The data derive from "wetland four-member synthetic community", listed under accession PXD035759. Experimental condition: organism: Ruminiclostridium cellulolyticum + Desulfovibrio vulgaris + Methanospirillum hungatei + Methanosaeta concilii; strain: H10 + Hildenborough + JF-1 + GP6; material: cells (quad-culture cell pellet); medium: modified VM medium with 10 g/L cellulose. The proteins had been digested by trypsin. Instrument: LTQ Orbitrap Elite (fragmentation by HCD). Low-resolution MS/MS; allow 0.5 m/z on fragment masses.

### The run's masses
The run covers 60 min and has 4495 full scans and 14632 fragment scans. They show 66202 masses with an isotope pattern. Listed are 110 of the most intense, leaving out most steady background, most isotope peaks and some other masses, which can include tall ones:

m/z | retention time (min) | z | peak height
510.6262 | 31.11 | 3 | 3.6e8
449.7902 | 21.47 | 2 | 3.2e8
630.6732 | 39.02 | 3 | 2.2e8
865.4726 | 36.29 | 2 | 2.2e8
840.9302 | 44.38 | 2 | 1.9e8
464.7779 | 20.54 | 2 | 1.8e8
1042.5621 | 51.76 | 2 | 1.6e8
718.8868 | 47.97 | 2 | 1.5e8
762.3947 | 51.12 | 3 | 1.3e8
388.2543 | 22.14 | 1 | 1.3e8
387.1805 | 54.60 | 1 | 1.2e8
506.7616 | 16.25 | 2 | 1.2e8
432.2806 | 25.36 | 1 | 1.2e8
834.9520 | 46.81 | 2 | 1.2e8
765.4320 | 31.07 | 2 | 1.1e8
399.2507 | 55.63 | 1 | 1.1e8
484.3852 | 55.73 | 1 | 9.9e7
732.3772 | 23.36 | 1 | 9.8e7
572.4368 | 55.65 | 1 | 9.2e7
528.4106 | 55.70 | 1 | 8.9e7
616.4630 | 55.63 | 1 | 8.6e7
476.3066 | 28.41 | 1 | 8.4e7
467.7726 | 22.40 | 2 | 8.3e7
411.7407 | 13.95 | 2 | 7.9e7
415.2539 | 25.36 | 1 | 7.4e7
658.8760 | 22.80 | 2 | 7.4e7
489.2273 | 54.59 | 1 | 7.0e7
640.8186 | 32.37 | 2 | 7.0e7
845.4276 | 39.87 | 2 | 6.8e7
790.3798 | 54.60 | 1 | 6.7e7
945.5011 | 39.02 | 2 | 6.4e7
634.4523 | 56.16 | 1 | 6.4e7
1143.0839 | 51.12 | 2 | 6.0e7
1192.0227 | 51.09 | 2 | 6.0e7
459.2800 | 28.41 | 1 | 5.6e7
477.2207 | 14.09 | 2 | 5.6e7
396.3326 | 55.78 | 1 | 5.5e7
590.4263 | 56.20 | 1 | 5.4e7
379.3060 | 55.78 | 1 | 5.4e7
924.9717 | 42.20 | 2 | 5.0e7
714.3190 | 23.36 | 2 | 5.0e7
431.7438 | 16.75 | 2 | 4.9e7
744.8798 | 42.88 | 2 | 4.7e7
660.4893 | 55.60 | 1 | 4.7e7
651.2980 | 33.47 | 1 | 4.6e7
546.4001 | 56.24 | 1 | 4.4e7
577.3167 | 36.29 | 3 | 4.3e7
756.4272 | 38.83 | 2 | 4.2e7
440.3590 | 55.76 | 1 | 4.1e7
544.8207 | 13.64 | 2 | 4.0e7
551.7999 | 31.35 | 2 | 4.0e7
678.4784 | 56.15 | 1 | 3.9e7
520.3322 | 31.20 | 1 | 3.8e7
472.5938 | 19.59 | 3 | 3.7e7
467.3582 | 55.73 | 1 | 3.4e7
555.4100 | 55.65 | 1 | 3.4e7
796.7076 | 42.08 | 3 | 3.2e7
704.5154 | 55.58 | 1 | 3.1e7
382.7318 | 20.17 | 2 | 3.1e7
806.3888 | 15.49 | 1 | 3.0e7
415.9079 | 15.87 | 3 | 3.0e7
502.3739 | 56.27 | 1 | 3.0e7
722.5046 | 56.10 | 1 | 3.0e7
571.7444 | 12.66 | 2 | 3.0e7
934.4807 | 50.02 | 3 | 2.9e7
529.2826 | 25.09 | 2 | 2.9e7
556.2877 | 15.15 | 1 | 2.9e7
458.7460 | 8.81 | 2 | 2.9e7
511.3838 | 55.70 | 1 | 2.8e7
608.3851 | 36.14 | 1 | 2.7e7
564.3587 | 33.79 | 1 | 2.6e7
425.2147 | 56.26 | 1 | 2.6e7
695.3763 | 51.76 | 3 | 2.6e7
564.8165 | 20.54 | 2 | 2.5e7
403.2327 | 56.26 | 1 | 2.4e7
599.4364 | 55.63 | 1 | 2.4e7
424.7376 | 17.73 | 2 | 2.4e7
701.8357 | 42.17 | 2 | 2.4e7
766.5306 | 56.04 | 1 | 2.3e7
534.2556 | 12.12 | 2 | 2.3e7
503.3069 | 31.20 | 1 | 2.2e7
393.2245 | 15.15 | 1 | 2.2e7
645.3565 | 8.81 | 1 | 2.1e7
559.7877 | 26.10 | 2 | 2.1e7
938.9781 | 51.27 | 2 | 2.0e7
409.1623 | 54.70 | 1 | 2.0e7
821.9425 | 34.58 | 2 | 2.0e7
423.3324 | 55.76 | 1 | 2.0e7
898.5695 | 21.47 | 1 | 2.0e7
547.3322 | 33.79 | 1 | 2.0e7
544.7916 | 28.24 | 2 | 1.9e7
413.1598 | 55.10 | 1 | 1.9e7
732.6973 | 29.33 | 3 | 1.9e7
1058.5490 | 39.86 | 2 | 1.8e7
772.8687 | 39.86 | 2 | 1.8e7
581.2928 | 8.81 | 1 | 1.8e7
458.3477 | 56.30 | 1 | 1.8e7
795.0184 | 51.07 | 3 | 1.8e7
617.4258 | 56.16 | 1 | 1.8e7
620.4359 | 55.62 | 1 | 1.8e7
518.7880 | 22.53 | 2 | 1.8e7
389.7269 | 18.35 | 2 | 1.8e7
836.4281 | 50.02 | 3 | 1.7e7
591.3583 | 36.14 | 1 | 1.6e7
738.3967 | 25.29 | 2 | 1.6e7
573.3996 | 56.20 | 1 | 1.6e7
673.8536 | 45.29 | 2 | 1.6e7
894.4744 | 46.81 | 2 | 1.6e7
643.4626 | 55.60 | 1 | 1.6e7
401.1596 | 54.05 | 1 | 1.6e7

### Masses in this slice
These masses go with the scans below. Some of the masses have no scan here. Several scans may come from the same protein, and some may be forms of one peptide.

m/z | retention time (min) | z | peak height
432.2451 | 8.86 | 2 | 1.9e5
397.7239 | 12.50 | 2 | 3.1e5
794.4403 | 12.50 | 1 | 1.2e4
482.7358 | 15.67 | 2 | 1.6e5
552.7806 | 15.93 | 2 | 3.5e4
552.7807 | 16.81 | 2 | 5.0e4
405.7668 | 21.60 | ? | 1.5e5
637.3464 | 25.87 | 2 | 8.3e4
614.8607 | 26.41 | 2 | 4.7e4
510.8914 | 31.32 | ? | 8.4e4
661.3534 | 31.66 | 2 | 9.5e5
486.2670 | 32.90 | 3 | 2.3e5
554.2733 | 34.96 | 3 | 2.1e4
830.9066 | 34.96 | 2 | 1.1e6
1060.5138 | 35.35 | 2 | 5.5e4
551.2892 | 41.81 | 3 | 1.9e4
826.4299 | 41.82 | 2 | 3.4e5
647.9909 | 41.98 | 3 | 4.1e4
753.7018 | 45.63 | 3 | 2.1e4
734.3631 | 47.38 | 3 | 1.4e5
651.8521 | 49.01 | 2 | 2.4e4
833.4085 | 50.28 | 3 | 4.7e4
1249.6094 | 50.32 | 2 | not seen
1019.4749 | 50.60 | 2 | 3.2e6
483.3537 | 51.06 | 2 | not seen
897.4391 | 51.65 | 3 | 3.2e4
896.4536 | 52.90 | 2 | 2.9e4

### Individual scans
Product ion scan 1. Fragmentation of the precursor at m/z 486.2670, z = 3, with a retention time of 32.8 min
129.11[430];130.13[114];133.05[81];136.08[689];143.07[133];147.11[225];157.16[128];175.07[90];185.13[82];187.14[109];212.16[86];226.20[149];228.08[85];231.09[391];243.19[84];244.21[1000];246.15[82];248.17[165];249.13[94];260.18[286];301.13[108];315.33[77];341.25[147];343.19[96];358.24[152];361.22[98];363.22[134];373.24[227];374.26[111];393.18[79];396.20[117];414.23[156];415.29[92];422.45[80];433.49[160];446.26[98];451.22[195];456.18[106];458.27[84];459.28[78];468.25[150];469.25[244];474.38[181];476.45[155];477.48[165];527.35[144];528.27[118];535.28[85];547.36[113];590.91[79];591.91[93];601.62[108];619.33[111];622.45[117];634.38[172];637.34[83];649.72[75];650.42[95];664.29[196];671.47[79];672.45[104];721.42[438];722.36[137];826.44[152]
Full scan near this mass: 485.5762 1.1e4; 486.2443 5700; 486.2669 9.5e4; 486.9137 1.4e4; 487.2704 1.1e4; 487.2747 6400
Peak assignments: none made
Rank 1: no reliable match

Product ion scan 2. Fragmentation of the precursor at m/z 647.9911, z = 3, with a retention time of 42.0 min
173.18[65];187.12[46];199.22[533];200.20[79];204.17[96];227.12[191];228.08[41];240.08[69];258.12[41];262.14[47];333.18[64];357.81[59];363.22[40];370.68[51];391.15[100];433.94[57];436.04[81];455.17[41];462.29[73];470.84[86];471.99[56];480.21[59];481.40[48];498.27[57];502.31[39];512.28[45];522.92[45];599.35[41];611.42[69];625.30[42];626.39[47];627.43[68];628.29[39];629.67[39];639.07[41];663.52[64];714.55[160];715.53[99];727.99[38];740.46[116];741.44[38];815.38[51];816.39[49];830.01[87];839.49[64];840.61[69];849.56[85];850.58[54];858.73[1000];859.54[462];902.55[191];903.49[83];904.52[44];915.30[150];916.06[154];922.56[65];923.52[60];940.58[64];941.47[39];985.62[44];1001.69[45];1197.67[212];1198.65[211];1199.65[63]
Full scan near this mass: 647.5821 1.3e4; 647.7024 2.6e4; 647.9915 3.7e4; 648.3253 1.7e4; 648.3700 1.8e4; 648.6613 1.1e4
Peak assignments:
- 204.17: y2 +GK
- 333.18: y3 +E
- 480.21: y4 +F
- 627.43: y5 +F
- 985.62: y9
- 1197.67: y11 +PD
- 663.52: y12++ +K
- 727.99: y13++ +E
- 830.01: y15++ +GF
- 858.73: y16++ +G
- 915.30: y17++ +I
- 227.12: b2 +II
- 522.92: b10++
- 187.12: y2-NH3
- 462.29: y4-H2O
- 849.56: y16-H2O++
- 199.22: a2
Rank 1: IIGGFEKPDSGDVFFEGK (confident)

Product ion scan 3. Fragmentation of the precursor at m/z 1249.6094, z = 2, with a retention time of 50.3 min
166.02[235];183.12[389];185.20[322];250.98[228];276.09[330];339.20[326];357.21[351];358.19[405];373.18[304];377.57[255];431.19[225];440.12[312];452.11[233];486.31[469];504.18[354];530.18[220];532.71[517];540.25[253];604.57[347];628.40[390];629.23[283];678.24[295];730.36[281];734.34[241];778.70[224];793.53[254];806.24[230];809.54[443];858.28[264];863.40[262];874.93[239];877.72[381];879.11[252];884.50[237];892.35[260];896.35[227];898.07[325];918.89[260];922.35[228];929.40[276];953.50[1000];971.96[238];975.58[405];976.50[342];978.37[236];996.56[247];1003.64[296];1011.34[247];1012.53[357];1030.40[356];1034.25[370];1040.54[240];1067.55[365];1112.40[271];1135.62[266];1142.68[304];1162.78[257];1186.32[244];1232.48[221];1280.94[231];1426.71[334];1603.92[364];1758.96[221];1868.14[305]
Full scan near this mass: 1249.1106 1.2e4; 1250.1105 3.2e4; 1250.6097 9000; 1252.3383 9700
Peak assignments:
- 357.21: y3 +PIK
- 628.40: y6 +SLA
- 953.50: y9 +PID
- 1067.55: y10 +N
- 504.18: b4
- 896.35: b7 +QYT
- 339.20: y3-H2O or b3-H2O
Rank 1: EQVM(+15.99)QYTGYDSLNPIDSLAPIK (fairly confident)

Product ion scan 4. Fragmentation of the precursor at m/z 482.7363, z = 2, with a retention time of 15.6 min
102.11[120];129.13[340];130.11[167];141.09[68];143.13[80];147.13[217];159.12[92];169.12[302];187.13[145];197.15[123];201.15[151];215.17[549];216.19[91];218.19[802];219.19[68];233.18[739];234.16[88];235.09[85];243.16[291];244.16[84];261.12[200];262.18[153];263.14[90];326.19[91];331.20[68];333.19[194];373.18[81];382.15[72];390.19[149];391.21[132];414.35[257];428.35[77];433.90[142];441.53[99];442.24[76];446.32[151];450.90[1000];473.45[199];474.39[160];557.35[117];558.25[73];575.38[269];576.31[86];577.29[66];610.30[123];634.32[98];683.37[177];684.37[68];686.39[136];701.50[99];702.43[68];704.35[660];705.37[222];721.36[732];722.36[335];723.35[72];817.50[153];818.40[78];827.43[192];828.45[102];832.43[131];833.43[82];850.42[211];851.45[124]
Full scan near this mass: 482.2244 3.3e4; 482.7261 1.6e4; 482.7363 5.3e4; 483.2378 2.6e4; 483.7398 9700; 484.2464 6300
Peak assignments:
- 147.13: y1 +K
- 218.19: y2 +A
- 333.19: y3 +D
- 446.32: y4 +L
- 575.38: y5 +E
- 704.35: y6 +E
- 817.50: y7 +L
- 261.12: b2 +M(+15.99)L
- 390.19: b3 +E
- 818.40: b7
- 129.13: y1-H2O
- 201.15: y2-NH3
- 428.35: y4-H2O
- 557.35: y5-H2O
- 686.39: y6-H2O
- 243.16: b2-H2O
- 233.18: a2
- 576.31: y5 M+1
- 705.37: y6 M+1
Rank 1: M(+15.99)LEELDAK (confident)

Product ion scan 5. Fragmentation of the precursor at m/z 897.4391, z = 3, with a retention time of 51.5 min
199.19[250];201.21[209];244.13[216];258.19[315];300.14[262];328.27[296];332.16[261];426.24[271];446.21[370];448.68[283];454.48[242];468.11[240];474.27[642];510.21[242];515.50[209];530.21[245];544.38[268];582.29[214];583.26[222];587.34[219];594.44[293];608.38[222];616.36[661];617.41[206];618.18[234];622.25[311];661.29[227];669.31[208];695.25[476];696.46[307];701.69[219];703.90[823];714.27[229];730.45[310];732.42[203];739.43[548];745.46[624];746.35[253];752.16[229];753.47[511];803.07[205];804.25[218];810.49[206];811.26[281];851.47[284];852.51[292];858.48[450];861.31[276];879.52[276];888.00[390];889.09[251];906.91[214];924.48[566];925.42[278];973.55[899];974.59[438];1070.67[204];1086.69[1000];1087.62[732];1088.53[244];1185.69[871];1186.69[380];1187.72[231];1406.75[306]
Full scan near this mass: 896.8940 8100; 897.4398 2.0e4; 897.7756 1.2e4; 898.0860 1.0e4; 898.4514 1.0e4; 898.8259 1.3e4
Peak assignments:
- 332.16: y3 +GQK
- 446.21: y4 +N
- 616.36: y6 +GL
- 745.46: y7 +E
- 858.48: y8 +I
- 973.55: y9 +D
- 1086.69: y10 +I
- 1185.69: y11 +V
- 583.26: b6
- 811.26: b8 +NN
- 924.48: b9 +I
- 618.18: b11++ +YF
- 1406.75: b13 +DG
- 703.90: b13++
- 753.47: b14++ +V
- 258.19: y2-NH3
- 669.31: a7
- 617.41: y6 M+1
- 746.35: y7 M+1
- 925.42: b9 M+1
- 974.59: y9 M+1
- 1186.69: y11 M+1
Rank 1: SDVSHGNNIYFDGVVIDIEGLNGQK (confident)

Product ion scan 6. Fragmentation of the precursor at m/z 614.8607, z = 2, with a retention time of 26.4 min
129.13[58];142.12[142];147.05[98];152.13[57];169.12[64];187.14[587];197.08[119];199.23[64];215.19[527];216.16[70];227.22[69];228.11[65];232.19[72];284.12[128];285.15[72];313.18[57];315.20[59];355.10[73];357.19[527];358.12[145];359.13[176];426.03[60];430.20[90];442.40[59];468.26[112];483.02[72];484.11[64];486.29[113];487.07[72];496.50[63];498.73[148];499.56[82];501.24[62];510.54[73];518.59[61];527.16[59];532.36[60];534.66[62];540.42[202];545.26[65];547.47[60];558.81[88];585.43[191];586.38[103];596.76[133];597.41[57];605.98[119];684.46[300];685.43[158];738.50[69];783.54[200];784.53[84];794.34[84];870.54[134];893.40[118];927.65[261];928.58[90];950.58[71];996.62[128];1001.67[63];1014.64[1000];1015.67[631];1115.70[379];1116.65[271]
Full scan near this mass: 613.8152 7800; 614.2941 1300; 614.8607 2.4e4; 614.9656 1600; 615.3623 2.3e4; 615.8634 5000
Peak assignments:
- 147.05: y1 +K
- 357.19: y3 +PL
- 486.29: y4 +E
- 585.43: y5 +V
- 684.46: y6 +V
- 783.54: y7 +V
- 870.54: y8 +S
- 927.65: y9 +G
- 1014.64: y10 +S
- 1115.70: y11 +T
- 558.81: y11++
- 215.19: b2 +IT
- 359.13: b4 +SG
- 545.26: b6 +SV
- 129.13: y1-H2O
- 468.26: y4-H2O
- 996.62: y10-H2O
- 197.08: b2-H2O
- 284.12: b3-H2O
- 187.14: a2
- 605.98: prec-H2O++
- 358.12: y3 M+1
- 685.43: y6 M+1
- 784.53: y7 M+1
- 928.58: y9 M+1
- 1015.67: y10 M+1
- 1116.65: y11 M+1
Rank 1: ITSGSVVVEPLK (confident)

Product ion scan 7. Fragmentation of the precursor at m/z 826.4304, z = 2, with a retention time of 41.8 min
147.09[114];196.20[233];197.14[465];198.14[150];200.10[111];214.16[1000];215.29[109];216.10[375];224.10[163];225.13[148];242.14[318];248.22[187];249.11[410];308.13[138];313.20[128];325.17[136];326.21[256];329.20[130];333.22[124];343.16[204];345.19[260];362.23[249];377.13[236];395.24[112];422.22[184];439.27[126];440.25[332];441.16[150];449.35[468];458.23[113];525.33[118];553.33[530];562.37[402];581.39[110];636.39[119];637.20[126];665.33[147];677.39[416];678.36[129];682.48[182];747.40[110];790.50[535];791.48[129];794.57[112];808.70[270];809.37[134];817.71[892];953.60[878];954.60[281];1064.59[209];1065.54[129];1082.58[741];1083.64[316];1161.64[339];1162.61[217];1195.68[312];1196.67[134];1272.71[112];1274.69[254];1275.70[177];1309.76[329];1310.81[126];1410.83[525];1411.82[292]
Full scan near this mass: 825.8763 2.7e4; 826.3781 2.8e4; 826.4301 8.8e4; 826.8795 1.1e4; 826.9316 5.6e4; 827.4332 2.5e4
Peak assignments:
- 147.09: y1 +K
- 248.22: y2 +T
- 362.23: y3 +N
- 449.35: y4 +S
- 562.37: y5 +L
- 677.39: y6 +D
- 790.50: y7 +L
- 953.60: y8 +Y
- 1082.58: y9 +E
- 1195.68: y10 +L
- 1309.76: y11 +N
- 1410.83: y12 +T
- 242.14: b2 +QL
- 343.16: b3 +T
- 345.19: y3-NH3
- 1064.59: y9-H2O
- 325.17: b3-H2O
- 326.21: b3-NH3
- 439.27: b4-H2O
- 440.25: b4-NH3
- 553.33: b5-NH3
- 682.48: b6-NH3
- 1272.71: b11-H2O
- 214.16: a2
- 817.71: prec-H2O++
- 678.36: y6 M+1
- 791.48: y7 M+1
- 954.60: y8 M+1
- 1083.64: y9 M+1
- 1196.67: y10 M+1
- 1310.81: y11 M+1
- 1411.82: y12 M+1
Rank 1: QLTNLEYLDLSNTK (confident)

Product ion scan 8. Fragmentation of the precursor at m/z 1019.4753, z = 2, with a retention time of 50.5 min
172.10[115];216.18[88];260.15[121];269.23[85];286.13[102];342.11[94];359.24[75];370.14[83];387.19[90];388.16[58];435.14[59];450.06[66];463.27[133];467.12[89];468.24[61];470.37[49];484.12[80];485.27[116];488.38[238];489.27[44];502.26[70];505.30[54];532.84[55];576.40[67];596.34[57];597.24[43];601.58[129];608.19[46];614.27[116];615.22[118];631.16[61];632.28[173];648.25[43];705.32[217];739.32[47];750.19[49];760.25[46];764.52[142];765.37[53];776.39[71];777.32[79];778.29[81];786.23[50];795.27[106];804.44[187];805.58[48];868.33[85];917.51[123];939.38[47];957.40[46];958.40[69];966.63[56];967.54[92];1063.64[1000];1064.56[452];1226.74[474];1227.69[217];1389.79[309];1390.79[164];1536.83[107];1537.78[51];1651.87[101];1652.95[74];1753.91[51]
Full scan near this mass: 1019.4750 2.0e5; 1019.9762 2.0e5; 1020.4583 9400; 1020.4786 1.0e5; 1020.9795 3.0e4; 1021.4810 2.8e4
Peak assignments:
- 260.15: y2 +LK
- 488.38: y4 +EV
- 601.58: y5 +I
- 764.52: y6 +Y
- 966.63: y8 +SD
- 1063.64: y9 +P
- 1226.74: y10 +Y
- 614.27: y10++
- 1389.79: y11 +Y
- 1536.83: y12 +F
- 1651.87: y13 +D
- 172.10: b2 +NG
- 286.13: b3 +N
- 387.19: b4 +T
- 502.26: b5 +D
- 470.37: y4-H2O
- 269.23: b3-NH3
- 370.14: b4-NH3
- 485.27: b5-NH3
- 632.28: b6-NH3
- 795.27: b7-NH3
- 957.40: b8-H2O
- 958.40: b8-NH3
- 489.27: y4 M+1
- 765.37: y6 M+1
- 1064.56: y9 M+1
- 1227.69: y10 M+1
- 1390.79: y11 M+1
- 1537.78: y12 M+1
- 1652.95: y13 M+1
Rank 1: NGNTDFYYPSDYIEVLK (confident)

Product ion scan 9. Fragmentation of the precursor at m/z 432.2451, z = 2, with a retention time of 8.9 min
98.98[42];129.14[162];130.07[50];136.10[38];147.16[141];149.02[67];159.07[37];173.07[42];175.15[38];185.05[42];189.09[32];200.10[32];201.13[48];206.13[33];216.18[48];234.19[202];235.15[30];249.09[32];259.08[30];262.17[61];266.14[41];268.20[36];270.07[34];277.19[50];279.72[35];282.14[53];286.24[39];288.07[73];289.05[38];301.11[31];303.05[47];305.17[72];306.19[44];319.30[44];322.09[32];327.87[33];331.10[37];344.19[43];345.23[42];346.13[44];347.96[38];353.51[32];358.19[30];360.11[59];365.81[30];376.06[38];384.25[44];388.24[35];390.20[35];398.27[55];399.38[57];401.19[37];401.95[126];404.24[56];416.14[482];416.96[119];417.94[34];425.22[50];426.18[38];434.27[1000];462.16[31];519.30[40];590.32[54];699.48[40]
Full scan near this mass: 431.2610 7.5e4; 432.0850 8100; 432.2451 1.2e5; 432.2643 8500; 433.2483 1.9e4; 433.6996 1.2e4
Peak assignments: none made
Rank 1: no peptide assigned

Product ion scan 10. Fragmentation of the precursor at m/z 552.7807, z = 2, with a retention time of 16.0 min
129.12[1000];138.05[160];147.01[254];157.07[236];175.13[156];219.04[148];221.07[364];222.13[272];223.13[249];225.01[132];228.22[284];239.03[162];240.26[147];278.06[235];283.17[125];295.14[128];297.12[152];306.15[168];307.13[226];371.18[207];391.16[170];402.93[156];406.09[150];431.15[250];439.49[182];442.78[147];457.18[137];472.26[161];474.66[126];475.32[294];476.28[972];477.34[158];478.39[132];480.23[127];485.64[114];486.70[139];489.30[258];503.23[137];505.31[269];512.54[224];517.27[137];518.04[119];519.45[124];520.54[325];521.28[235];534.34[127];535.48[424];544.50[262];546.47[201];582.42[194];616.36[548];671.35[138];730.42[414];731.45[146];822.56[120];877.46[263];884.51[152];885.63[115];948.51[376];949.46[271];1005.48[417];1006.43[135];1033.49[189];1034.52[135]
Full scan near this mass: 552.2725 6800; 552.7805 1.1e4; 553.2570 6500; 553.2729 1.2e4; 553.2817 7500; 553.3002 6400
Peak assignments:
- 147.01: y1 +K
- 278.06: y2 +M
- 391.16: y3 +L
- 519.45: y4 +Q
- 616.36: y5 +P
- 730.42: y6 +N
- 877.46: y7 +M(+15.99)
- 439.49: y7++
- 948.51: y8 +A
- 157.07: b2 +GV
- 228.22: b3 +A
- 489.30: b5 +M(+15.99)N
- 472.26: b5-NH3
- 129.12: a2
- 731.45: y6 M+1
- 949.46: y8 M+1
Rank 1: GVAM(+15.99)NPQLMK (confident)

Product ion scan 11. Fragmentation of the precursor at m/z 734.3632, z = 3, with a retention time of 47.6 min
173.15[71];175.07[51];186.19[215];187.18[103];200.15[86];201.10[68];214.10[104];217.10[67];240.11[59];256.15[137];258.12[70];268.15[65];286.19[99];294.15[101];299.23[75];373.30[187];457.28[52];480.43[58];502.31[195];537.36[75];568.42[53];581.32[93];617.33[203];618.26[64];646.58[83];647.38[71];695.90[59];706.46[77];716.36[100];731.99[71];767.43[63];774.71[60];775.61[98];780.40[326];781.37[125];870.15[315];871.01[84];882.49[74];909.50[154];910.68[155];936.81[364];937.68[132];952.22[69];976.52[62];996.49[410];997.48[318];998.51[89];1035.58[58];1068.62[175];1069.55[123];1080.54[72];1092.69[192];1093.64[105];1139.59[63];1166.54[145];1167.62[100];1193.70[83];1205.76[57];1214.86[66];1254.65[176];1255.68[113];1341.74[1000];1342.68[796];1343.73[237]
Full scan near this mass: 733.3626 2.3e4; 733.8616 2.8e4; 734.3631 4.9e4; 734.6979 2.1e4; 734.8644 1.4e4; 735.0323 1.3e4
Peak assignments:
- 175.07: y1 +R
- 373.30: y3 +PT
- 502.31: y4 +E
- 617.33: y5 +D
- 780.40: y6 +Y
- 909.50: y7 +E
- 996.49: y8 +S
- 1166.54: y10 +GI
- 952.22: y16++
- 200.15: b2 +AK
- 299.23: b3 +V
- 706.46: b6 +PYF
- 1035.58: b9 +ESL
- 1092.69: b10 +G
- 1205.76: b11 +I
- 258.12: y2-H2O
- 618.26: y5 M+1
- 781.37: y6 M+1
- 997.48: y8 M+1
- 1093.64: b10 M+1
- 1167.62: y10 M+1
Rank 1: AKVPYFESLGISEYDEPTR (confident)

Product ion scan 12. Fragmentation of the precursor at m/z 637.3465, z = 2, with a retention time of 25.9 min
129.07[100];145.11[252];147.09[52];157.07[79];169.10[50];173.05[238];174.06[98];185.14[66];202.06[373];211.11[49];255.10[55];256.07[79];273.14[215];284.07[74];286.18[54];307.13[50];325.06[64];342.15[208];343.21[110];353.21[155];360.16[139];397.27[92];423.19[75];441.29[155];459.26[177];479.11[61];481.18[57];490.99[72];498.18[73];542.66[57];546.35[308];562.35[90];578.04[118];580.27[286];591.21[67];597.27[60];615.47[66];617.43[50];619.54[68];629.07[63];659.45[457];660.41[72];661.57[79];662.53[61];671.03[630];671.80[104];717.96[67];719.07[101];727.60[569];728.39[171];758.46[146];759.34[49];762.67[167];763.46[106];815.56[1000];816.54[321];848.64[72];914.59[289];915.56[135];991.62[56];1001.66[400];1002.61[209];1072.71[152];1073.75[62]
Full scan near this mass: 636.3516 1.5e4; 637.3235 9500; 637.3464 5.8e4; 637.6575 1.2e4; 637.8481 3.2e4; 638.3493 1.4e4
Peak assignments:
- 546.35: y5
- 659.45: y6 +I
- 758.46: y7 +V
- 815.56: y8 +G
- 914.59: y9 +V
- 1001.66: y10 +S
- 1072.71: y11 +A
- 580.27: y12++ +S
- 202.06: b2 +NS
- 273.14: b3 +A
- 360.16: b4 +S
- 615.47: b7 +VGV
- 157.07: y1-H2O
- 185.14: b2-NH3
- 255.10: b3-H2O
- 256.07: b3-NH3
- 342.15: b4-H2O
- 498.18: b6-H2O
- 597.27: b7-H2O
- 441.29: b5-H2O or y4-H2O
- 459.26: b5 or y4
- 660.41: y6 M+1
- 759.34: y7 M+1
- 816.54: y8 M+1
- 915.56: y9 M+1
- 1002.61: y10 M+1
- 1073.75: y11 M+1
Rank 1: NSASVGVISGLNR (confident)

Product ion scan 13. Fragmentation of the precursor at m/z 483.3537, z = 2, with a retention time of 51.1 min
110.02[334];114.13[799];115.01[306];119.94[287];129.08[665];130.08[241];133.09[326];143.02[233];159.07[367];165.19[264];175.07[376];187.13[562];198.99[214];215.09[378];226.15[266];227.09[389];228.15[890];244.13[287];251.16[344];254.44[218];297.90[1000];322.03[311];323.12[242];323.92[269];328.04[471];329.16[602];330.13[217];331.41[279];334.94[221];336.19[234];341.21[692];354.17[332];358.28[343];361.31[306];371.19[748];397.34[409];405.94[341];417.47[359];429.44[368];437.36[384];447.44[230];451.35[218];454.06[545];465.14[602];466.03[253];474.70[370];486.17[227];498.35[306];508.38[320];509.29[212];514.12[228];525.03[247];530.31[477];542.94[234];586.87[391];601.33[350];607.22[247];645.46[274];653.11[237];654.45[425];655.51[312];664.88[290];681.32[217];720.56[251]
Peak assignments: none made
Rank 1: no confident match

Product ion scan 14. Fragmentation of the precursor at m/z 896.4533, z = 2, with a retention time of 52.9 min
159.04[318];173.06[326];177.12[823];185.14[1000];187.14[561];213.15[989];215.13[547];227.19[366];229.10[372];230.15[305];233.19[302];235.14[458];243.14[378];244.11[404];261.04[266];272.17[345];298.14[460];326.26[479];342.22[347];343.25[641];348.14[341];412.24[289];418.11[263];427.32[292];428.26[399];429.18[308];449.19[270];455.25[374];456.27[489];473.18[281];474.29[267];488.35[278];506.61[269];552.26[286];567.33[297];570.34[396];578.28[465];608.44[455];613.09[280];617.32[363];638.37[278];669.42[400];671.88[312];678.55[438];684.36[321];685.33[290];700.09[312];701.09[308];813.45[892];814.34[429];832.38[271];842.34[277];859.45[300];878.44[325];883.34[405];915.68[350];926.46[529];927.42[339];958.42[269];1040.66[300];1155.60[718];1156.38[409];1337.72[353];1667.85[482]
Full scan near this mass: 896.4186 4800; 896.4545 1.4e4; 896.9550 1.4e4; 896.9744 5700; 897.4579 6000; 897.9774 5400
Peak assignments:
- 177.12: y2 +TG
- 1337.72: y13
- 213.15: b2 +IV
- 326.26: b3 +L
- 455.25: b4 +E
- 570.34: b5 +D
- 685.33: b6 +D
- 813.45: b8 +GA
- 926.46: b9 +L
- 1040.66: b10 +N
- 1155.60: b11 +D
- 552.26: b5-H2O
- 185.14: a2
- 298.14: a3
- 427.32: a4
- 814.34: b8 M+1
- 927.42: b9 M+1
Rank 1: IVLEDDGALNDLSFLTG (confident)

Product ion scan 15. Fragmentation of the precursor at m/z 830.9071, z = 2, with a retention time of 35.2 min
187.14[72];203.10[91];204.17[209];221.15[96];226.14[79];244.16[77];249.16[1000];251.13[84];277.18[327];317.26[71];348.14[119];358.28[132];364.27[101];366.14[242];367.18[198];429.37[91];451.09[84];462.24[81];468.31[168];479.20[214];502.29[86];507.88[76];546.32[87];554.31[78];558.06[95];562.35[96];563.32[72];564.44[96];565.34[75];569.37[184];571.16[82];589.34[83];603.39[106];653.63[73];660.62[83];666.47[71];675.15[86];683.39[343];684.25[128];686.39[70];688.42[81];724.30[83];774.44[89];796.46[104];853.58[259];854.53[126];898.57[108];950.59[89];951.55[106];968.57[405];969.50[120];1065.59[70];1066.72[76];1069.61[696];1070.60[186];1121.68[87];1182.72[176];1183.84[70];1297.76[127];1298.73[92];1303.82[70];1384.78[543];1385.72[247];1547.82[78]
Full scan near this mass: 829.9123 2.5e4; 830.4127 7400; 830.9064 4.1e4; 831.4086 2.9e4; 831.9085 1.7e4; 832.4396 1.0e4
Peak assignments:
- 204.17: y2 +GK
- 468.31: y4 +TY
- 569.37: y5 +T
- 683.39: y6 +N
- 796.46: y7 +I
- 853.58: y8 +G
- 968.57: y9 +D
- 1069.61: y10 +T
- 1182.72: y11 +L
- 1297.76: y12 +D
- 1384.78: y13 +S
- 1547.82: y14 +Y
- 774.44: y14++
- 277.18: b2 +IY
- 364.27: b3 +S
- 479.20: b4 +D
- 187.14: y2-NH3
- 666.47: y6-NH3
- 951.55: y9-NH3
- 462.24: b4-NH3
- 249.16: a2
- 564.44: a5
- 950.59: a9 or y9-H2O
- 684.25: y6 M+1
- 854.53: y8 M+1
- 969.50: y9 M+1
- 1070.60: y10 M+1
- 1183.84: y11 M+1
- 1298.73: y12 M+1
- 1385.72: y13 M+1
Rank 1: IYSDLTDGINTTYGK (confident)

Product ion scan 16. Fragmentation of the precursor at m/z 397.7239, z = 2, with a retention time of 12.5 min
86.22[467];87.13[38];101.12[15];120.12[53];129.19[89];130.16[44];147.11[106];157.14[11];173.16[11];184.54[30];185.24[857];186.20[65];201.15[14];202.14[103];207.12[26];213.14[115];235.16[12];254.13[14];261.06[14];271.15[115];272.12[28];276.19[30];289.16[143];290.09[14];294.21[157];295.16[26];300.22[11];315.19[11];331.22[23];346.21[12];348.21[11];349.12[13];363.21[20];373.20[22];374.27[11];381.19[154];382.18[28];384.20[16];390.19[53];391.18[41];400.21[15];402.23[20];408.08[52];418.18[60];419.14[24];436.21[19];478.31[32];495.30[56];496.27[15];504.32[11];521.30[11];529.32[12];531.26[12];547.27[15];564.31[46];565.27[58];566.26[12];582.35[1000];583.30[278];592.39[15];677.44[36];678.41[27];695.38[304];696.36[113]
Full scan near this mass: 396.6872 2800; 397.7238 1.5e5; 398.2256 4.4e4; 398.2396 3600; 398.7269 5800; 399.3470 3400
Peak assignments:
- 147.11: y1 +K
- 294.21: y2 +F
- 381.19: y3 +S
- 495.30: y4 +N
- 582.35: y5 +S
- 695.38: y6 +I
- 213.14: b2 +VI
- 129.19: y1-H2O
- 276.19: y2-H2O
- 478.31: y4-NH3
- 564.31: y5-H2O
- 565.27: y5-NH3
- 677.44: y6-H2O
- 185.24: a2
- 86.22: imm(L/I)
- 120.12: imm(F)
- 382.18: y3 M+1
- 496.27: y4 M+1
- 566.26: y5-NH3 M+1
- 583.30: y5 M+1
- 696.36: y6 M+1
Rank 1: VISNSFK (confident)

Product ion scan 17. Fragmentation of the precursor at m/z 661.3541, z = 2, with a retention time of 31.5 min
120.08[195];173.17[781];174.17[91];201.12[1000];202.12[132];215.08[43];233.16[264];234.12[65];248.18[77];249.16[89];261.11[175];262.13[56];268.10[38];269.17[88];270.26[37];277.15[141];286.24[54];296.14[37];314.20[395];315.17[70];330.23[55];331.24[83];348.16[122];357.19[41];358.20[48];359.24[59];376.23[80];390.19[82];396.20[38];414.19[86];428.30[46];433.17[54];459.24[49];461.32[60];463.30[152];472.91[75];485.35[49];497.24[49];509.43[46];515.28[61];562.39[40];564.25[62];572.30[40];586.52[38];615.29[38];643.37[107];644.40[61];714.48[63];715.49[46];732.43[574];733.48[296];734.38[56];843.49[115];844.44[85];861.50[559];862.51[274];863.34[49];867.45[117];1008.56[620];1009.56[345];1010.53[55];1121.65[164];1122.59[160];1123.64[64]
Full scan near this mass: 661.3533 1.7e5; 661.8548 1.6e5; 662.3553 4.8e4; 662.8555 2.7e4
Peak assignments:
- 248.18: y2 +TK
- 376.23: y3 +Q
- 463.30: y4 +S
- 564.25: y5 +T
- 331.24: y6++ +P
- 732.43: y7 +A
- 861.50: y8 +E
- 1008.56: y9 +F
- 1121.65: y10 +L
- 201.12: b2 +SL
- 314.20: b3 +L
- 461.32: b4 +F
- 358.20: y3-H2O
- 359.24: y3-NH3
- 714.48: y7-H2O
- 843.49: y8-H2O
- 296.14: b3-H2O
- 572.30: b5-H2O
- 173.17: a2
- 286.24: a3
- 562.39: a5
- 643.37: b6-H2O or y6-H2O
- 120.08: imm(F)
- 733.48: y7 M+1
- 862.51: y8 M+1
- 1009.56: y9 M+1
Rank 1: SLLFEAPTSQTK (confident)

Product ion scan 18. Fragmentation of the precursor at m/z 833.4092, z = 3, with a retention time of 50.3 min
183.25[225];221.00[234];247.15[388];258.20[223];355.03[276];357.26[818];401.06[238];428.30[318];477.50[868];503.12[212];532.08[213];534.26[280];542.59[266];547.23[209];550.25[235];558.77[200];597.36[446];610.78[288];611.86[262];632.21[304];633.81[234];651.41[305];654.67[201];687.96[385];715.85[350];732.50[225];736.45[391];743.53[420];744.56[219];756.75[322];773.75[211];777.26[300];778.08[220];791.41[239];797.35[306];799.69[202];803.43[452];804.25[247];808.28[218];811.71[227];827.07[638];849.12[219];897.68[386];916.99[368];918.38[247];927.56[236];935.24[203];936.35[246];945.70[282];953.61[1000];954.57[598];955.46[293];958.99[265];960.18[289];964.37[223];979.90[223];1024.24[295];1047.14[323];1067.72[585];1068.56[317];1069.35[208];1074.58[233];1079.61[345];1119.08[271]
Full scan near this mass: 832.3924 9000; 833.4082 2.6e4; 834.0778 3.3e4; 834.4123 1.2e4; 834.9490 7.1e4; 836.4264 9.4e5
Peak assignments:
- 428.30: y4
- 743.53: y7 +DSL
- 953.61: y9 +PI
- 1067.72: y10 +N
- 258.20: b2 +EQ
- 632.21: b5 +VM(+15.99)Q
- 357.26: y3 or b3
- 477.50: y9++ or b8++
- 773.75: y14++ or b13++
- 936.35: b8-NH3 or b16++
- 744.56: y7 M+1
- 954.57: y9 M+1
- 1068.56: y10 M+1
Rank 1: EQVM(+15.99)QYTGYDSLNPIDSLAPIK (fairly confident)

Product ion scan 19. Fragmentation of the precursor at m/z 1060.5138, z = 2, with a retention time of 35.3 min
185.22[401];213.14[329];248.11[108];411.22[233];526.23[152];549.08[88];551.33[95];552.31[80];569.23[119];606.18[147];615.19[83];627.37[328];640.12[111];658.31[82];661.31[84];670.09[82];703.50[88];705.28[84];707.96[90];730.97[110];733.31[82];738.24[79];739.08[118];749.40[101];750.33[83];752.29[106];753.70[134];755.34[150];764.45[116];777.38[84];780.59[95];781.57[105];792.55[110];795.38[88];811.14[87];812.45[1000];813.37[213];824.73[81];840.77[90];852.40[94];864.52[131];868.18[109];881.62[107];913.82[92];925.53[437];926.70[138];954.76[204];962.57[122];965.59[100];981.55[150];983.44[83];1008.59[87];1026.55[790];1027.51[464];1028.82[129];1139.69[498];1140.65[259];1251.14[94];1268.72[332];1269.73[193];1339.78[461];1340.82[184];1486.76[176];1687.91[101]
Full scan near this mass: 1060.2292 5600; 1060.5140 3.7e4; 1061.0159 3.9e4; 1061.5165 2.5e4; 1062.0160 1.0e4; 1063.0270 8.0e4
Peak assignments:
- 248.11: y2 +TK
- 411.22: y3 +Y
- 526.23: y4 +D
- 627.37: y5 +T
- 755.34: y6 +Q
- 812.45: y7 +G
- 925.53: y8 +I
- 1026.55: y9 +T
- 1139.69: y10 +I
- 1268.72: y11 +E
- 1339.78: y12 +A
- 1486.76: y13 +M(+15.99)
- 1687.91: y15 +SN
- 954.76: y17++ +YG
- 213.14: b2 +VI
- 781.57: b7
- 852.40: b8 +A
- 981.55: b9 +E
- 738.24: y6-NH3
- 795.38: y7-NH3
- 1008.59: y9-H2O
- 764.45: b7-NH3
- 185.22: a2
- 813.37: y7 M+1
- 926.70: y8 M+1
- 1027.51: y9 M+1
- 1140.65: y10 M+1
- 1269.73: y11 M+1
- 1340.82: y12 M+1
Rank 1: VIYGSNM(+15.99)AEITIGQTDYTK (confident)

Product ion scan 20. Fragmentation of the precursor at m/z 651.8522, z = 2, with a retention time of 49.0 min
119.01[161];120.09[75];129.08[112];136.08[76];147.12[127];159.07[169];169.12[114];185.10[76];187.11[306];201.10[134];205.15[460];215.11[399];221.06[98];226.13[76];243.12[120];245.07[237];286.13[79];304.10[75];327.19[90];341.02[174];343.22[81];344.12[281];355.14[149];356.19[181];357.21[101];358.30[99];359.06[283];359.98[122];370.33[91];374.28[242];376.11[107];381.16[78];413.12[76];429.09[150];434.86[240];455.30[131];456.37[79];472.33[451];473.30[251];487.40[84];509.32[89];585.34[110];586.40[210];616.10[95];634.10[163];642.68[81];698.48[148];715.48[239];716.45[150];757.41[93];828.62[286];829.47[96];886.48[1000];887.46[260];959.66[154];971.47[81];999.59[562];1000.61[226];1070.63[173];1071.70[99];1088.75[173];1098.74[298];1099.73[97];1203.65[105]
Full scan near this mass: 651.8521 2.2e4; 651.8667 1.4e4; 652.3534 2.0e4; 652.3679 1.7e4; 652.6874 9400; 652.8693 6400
Peak assignments:
- 147.12: y1 +K
- 374.28: y3 +NL
- 473.30: y4 +V
- 586.40: y5 +L
- 715.48: y6 +E
- 828.62: y7 +L
- 959.66: y8 +M
- 1088.75: y9 +E
- 1203.65: y10 +D
- 215.11: b2 +VD
- 344.12: b3 +E
- 129.08: y1-H2O
- 356.19: y3-H2O
- 455.30: y4-H2O
- 1070.63: y9-H2O
- 187.11: a2
- 829.47: y7 M+1
- 1071.70: y9-H2O M+1
Rank 1: VDEMLELVNLK (confident)

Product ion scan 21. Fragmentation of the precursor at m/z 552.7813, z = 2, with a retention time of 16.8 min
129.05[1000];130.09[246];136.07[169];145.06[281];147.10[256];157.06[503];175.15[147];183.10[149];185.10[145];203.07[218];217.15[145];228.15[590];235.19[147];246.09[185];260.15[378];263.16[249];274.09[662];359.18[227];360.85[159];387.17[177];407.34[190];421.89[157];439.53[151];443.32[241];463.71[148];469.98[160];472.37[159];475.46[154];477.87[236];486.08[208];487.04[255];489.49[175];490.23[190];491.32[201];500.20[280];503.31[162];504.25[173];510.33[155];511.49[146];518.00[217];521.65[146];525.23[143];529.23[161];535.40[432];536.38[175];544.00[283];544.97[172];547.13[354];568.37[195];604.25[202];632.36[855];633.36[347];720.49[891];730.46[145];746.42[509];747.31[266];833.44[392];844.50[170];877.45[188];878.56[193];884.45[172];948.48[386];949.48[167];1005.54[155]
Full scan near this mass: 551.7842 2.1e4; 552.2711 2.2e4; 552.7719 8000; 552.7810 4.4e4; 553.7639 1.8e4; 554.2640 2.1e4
Same precursor as scan 10. A modification may sit on another residue here, which would move the fragments between the two sites. The peaks in common include scan 10's b2, b3, y1, y7 and y8.
Peak assignments:
- 147.10: y1 +K
- 407.34: y3 +LM(+15.99)
- 535.40: y4 +Q
- 632.36: y5 +P
- 746.42: y6 +N
- 877.45: y7 +M
- 948.48: y8 +A
- 157.06: b2 +GV
- 228.15: b3 +A
- 359.18: b4 +M
- 129.05: a2 or y1-H2O
- 544.00: prec-H2O++
- 536.38: y4 M+1
- 633.36: y5 M+1
- 747.31: y6 M+1
- 949.48: y8 M+1
Rank 1: GVAMNPQLM(+15.99)K (confident)

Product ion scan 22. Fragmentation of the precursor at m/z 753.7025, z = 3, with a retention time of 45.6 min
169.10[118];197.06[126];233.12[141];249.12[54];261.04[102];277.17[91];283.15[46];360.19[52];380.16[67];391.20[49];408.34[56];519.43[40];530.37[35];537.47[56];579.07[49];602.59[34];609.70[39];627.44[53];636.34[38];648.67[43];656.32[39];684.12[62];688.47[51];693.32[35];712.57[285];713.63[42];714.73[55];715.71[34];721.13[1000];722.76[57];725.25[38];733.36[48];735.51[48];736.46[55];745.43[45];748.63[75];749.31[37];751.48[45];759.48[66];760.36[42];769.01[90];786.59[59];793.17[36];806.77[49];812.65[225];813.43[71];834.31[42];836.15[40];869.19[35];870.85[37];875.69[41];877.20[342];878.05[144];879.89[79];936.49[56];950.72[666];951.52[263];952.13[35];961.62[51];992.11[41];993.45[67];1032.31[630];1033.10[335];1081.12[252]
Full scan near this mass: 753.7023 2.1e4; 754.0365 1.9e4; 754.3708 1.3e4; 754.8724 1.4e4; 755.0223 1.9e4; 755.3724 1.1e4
Peak assignments:
- 759.48: y6
- 627.44: y10++
- 712.57: y12++ +GI
- 769.01: y13++ +L
- 812.65: y14++ +S
- 877.20: y15++ +E
- 950.72: y16++ +F
- 1032.31: y17++ +Y
- 721.13: y18+++ +P
- 197.06: b2 +VP
- 360.19: b3 +Y
- 636.34: b5 +FE
- 169.10: a2
Rank 1: VPYFESLGISEYDEPTRTR (confident)

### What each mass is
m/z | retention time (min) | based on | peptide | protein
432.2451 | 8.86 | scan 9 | no label | -
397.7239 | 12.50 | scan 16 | VISNSFK | Copper amine oxidase domain protein (B8I3E2)
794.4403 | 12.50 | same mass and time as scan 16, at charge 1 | VISNSFK | Copper amine oxidase domain protein (B8I3E2)
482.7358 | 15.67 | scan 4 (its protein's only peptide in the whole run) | M(+15.99)LEELDAK | Uncharacterized protein (B8I244) (rests on one peptide)
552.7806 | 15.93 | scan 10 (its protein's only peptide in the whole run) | GVAM(+15.99)NPQLMK | mtaD (rests on one peptide)
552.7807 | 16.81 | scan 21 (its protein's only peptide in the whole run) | GVAMNPQLM(+15.99)K | mtaD (rests on one peptide)
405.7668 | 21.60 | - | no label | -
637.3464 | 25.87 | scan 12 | NSASVGVISGLNR | Peptidase S1 and S6 chymotrypsin/Hap (B8I2S7)
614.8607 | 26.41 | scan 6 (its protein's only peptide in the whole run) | ITSGSVVVEPLK | Stage 0 sporulation protein A homolog (B8I010) (rests on one peptide)
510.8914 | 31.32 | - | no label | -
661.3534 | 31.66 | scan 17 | SLLFEAPTSQTK | Chitinase II (B8I887)
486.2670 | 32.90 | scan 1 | no label | -
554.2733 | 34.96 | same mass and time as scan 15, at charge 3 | IYSDLTDGINTTYGK | Chitinase II (B8I887)
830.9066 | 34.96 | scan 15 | IYSDLTDGINTTYGK | Chitinase II (B8I887)
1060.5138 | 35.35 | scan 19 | VIYGSNM(+15.99)AEITIGQTDYTK | Copper amine oxidase domain protein (B8I3E2)
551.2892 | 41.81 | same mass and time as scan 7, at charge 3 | QLTNLEYLDLSNTK | Chitinase II (B8I887)
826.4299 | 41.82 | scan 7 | QLTNLEYLDLSNTK | Chitinase II (B8I887)
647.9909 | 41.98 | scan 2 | IIGGFEKPDSGDVFFEGK | potA
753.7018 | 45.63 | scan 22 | VPYFESLGISEYDEPTRTR | Copper amine oxidase domain protein (B8I3E2)
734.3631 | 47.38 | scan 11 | AKVPYFESLGISEYDEPTR | Copper amine oxidase domain protein (B8I3E2)
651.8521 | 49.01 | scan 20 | VDEMLELVNLK | potA
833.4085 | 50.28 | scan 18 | EQVM(+15.99)QYTGYDSLNPIDSLAPIK | Chitinase II (B8I887)
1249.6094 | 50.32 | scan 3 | EQVM(+15.99)QYTGYDSLNPIDSLAPIK | Chitinase II (B8I887)
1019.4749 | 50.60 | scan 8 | NGNTDFYYPSDYIEVLK | Chitinase II (B8I887)
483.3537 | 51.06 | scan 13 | no label | -
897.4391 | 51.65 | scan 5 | SDVSHGNNIYFDGVVIDIEGLNGQK | Chitinase II (B8I887)
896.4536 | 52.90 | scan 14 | IVLEDDGALNDLSFLTG | Copper amine oxidase domain protein (B8I3E2)

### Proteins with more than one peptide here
- Scans 2 and 20: 2 peptides of Spermidine/putrescine import ATP-binding protein PotA (potA, B8I8M8). These scans cover residues 52-69 and 118-128 of its 348 residues.
- Scans 3, 5, 7, 8, 15, 17 and 18: 6 peptides of Chitinase II (Ccel_2893, B8I887). These scans cover residues 69-100, 143-167, 231-252, 408-419 and 467-480 of its 587 residues.
- Scans 11, 14, 16, 19 and 22: 5 peptides of Copper amine oxidase domain protein (Ccel_1937, B8I3E2). These scans cover residues 87-105, 149-165, 189-195 and 244-264 of its 647 residues.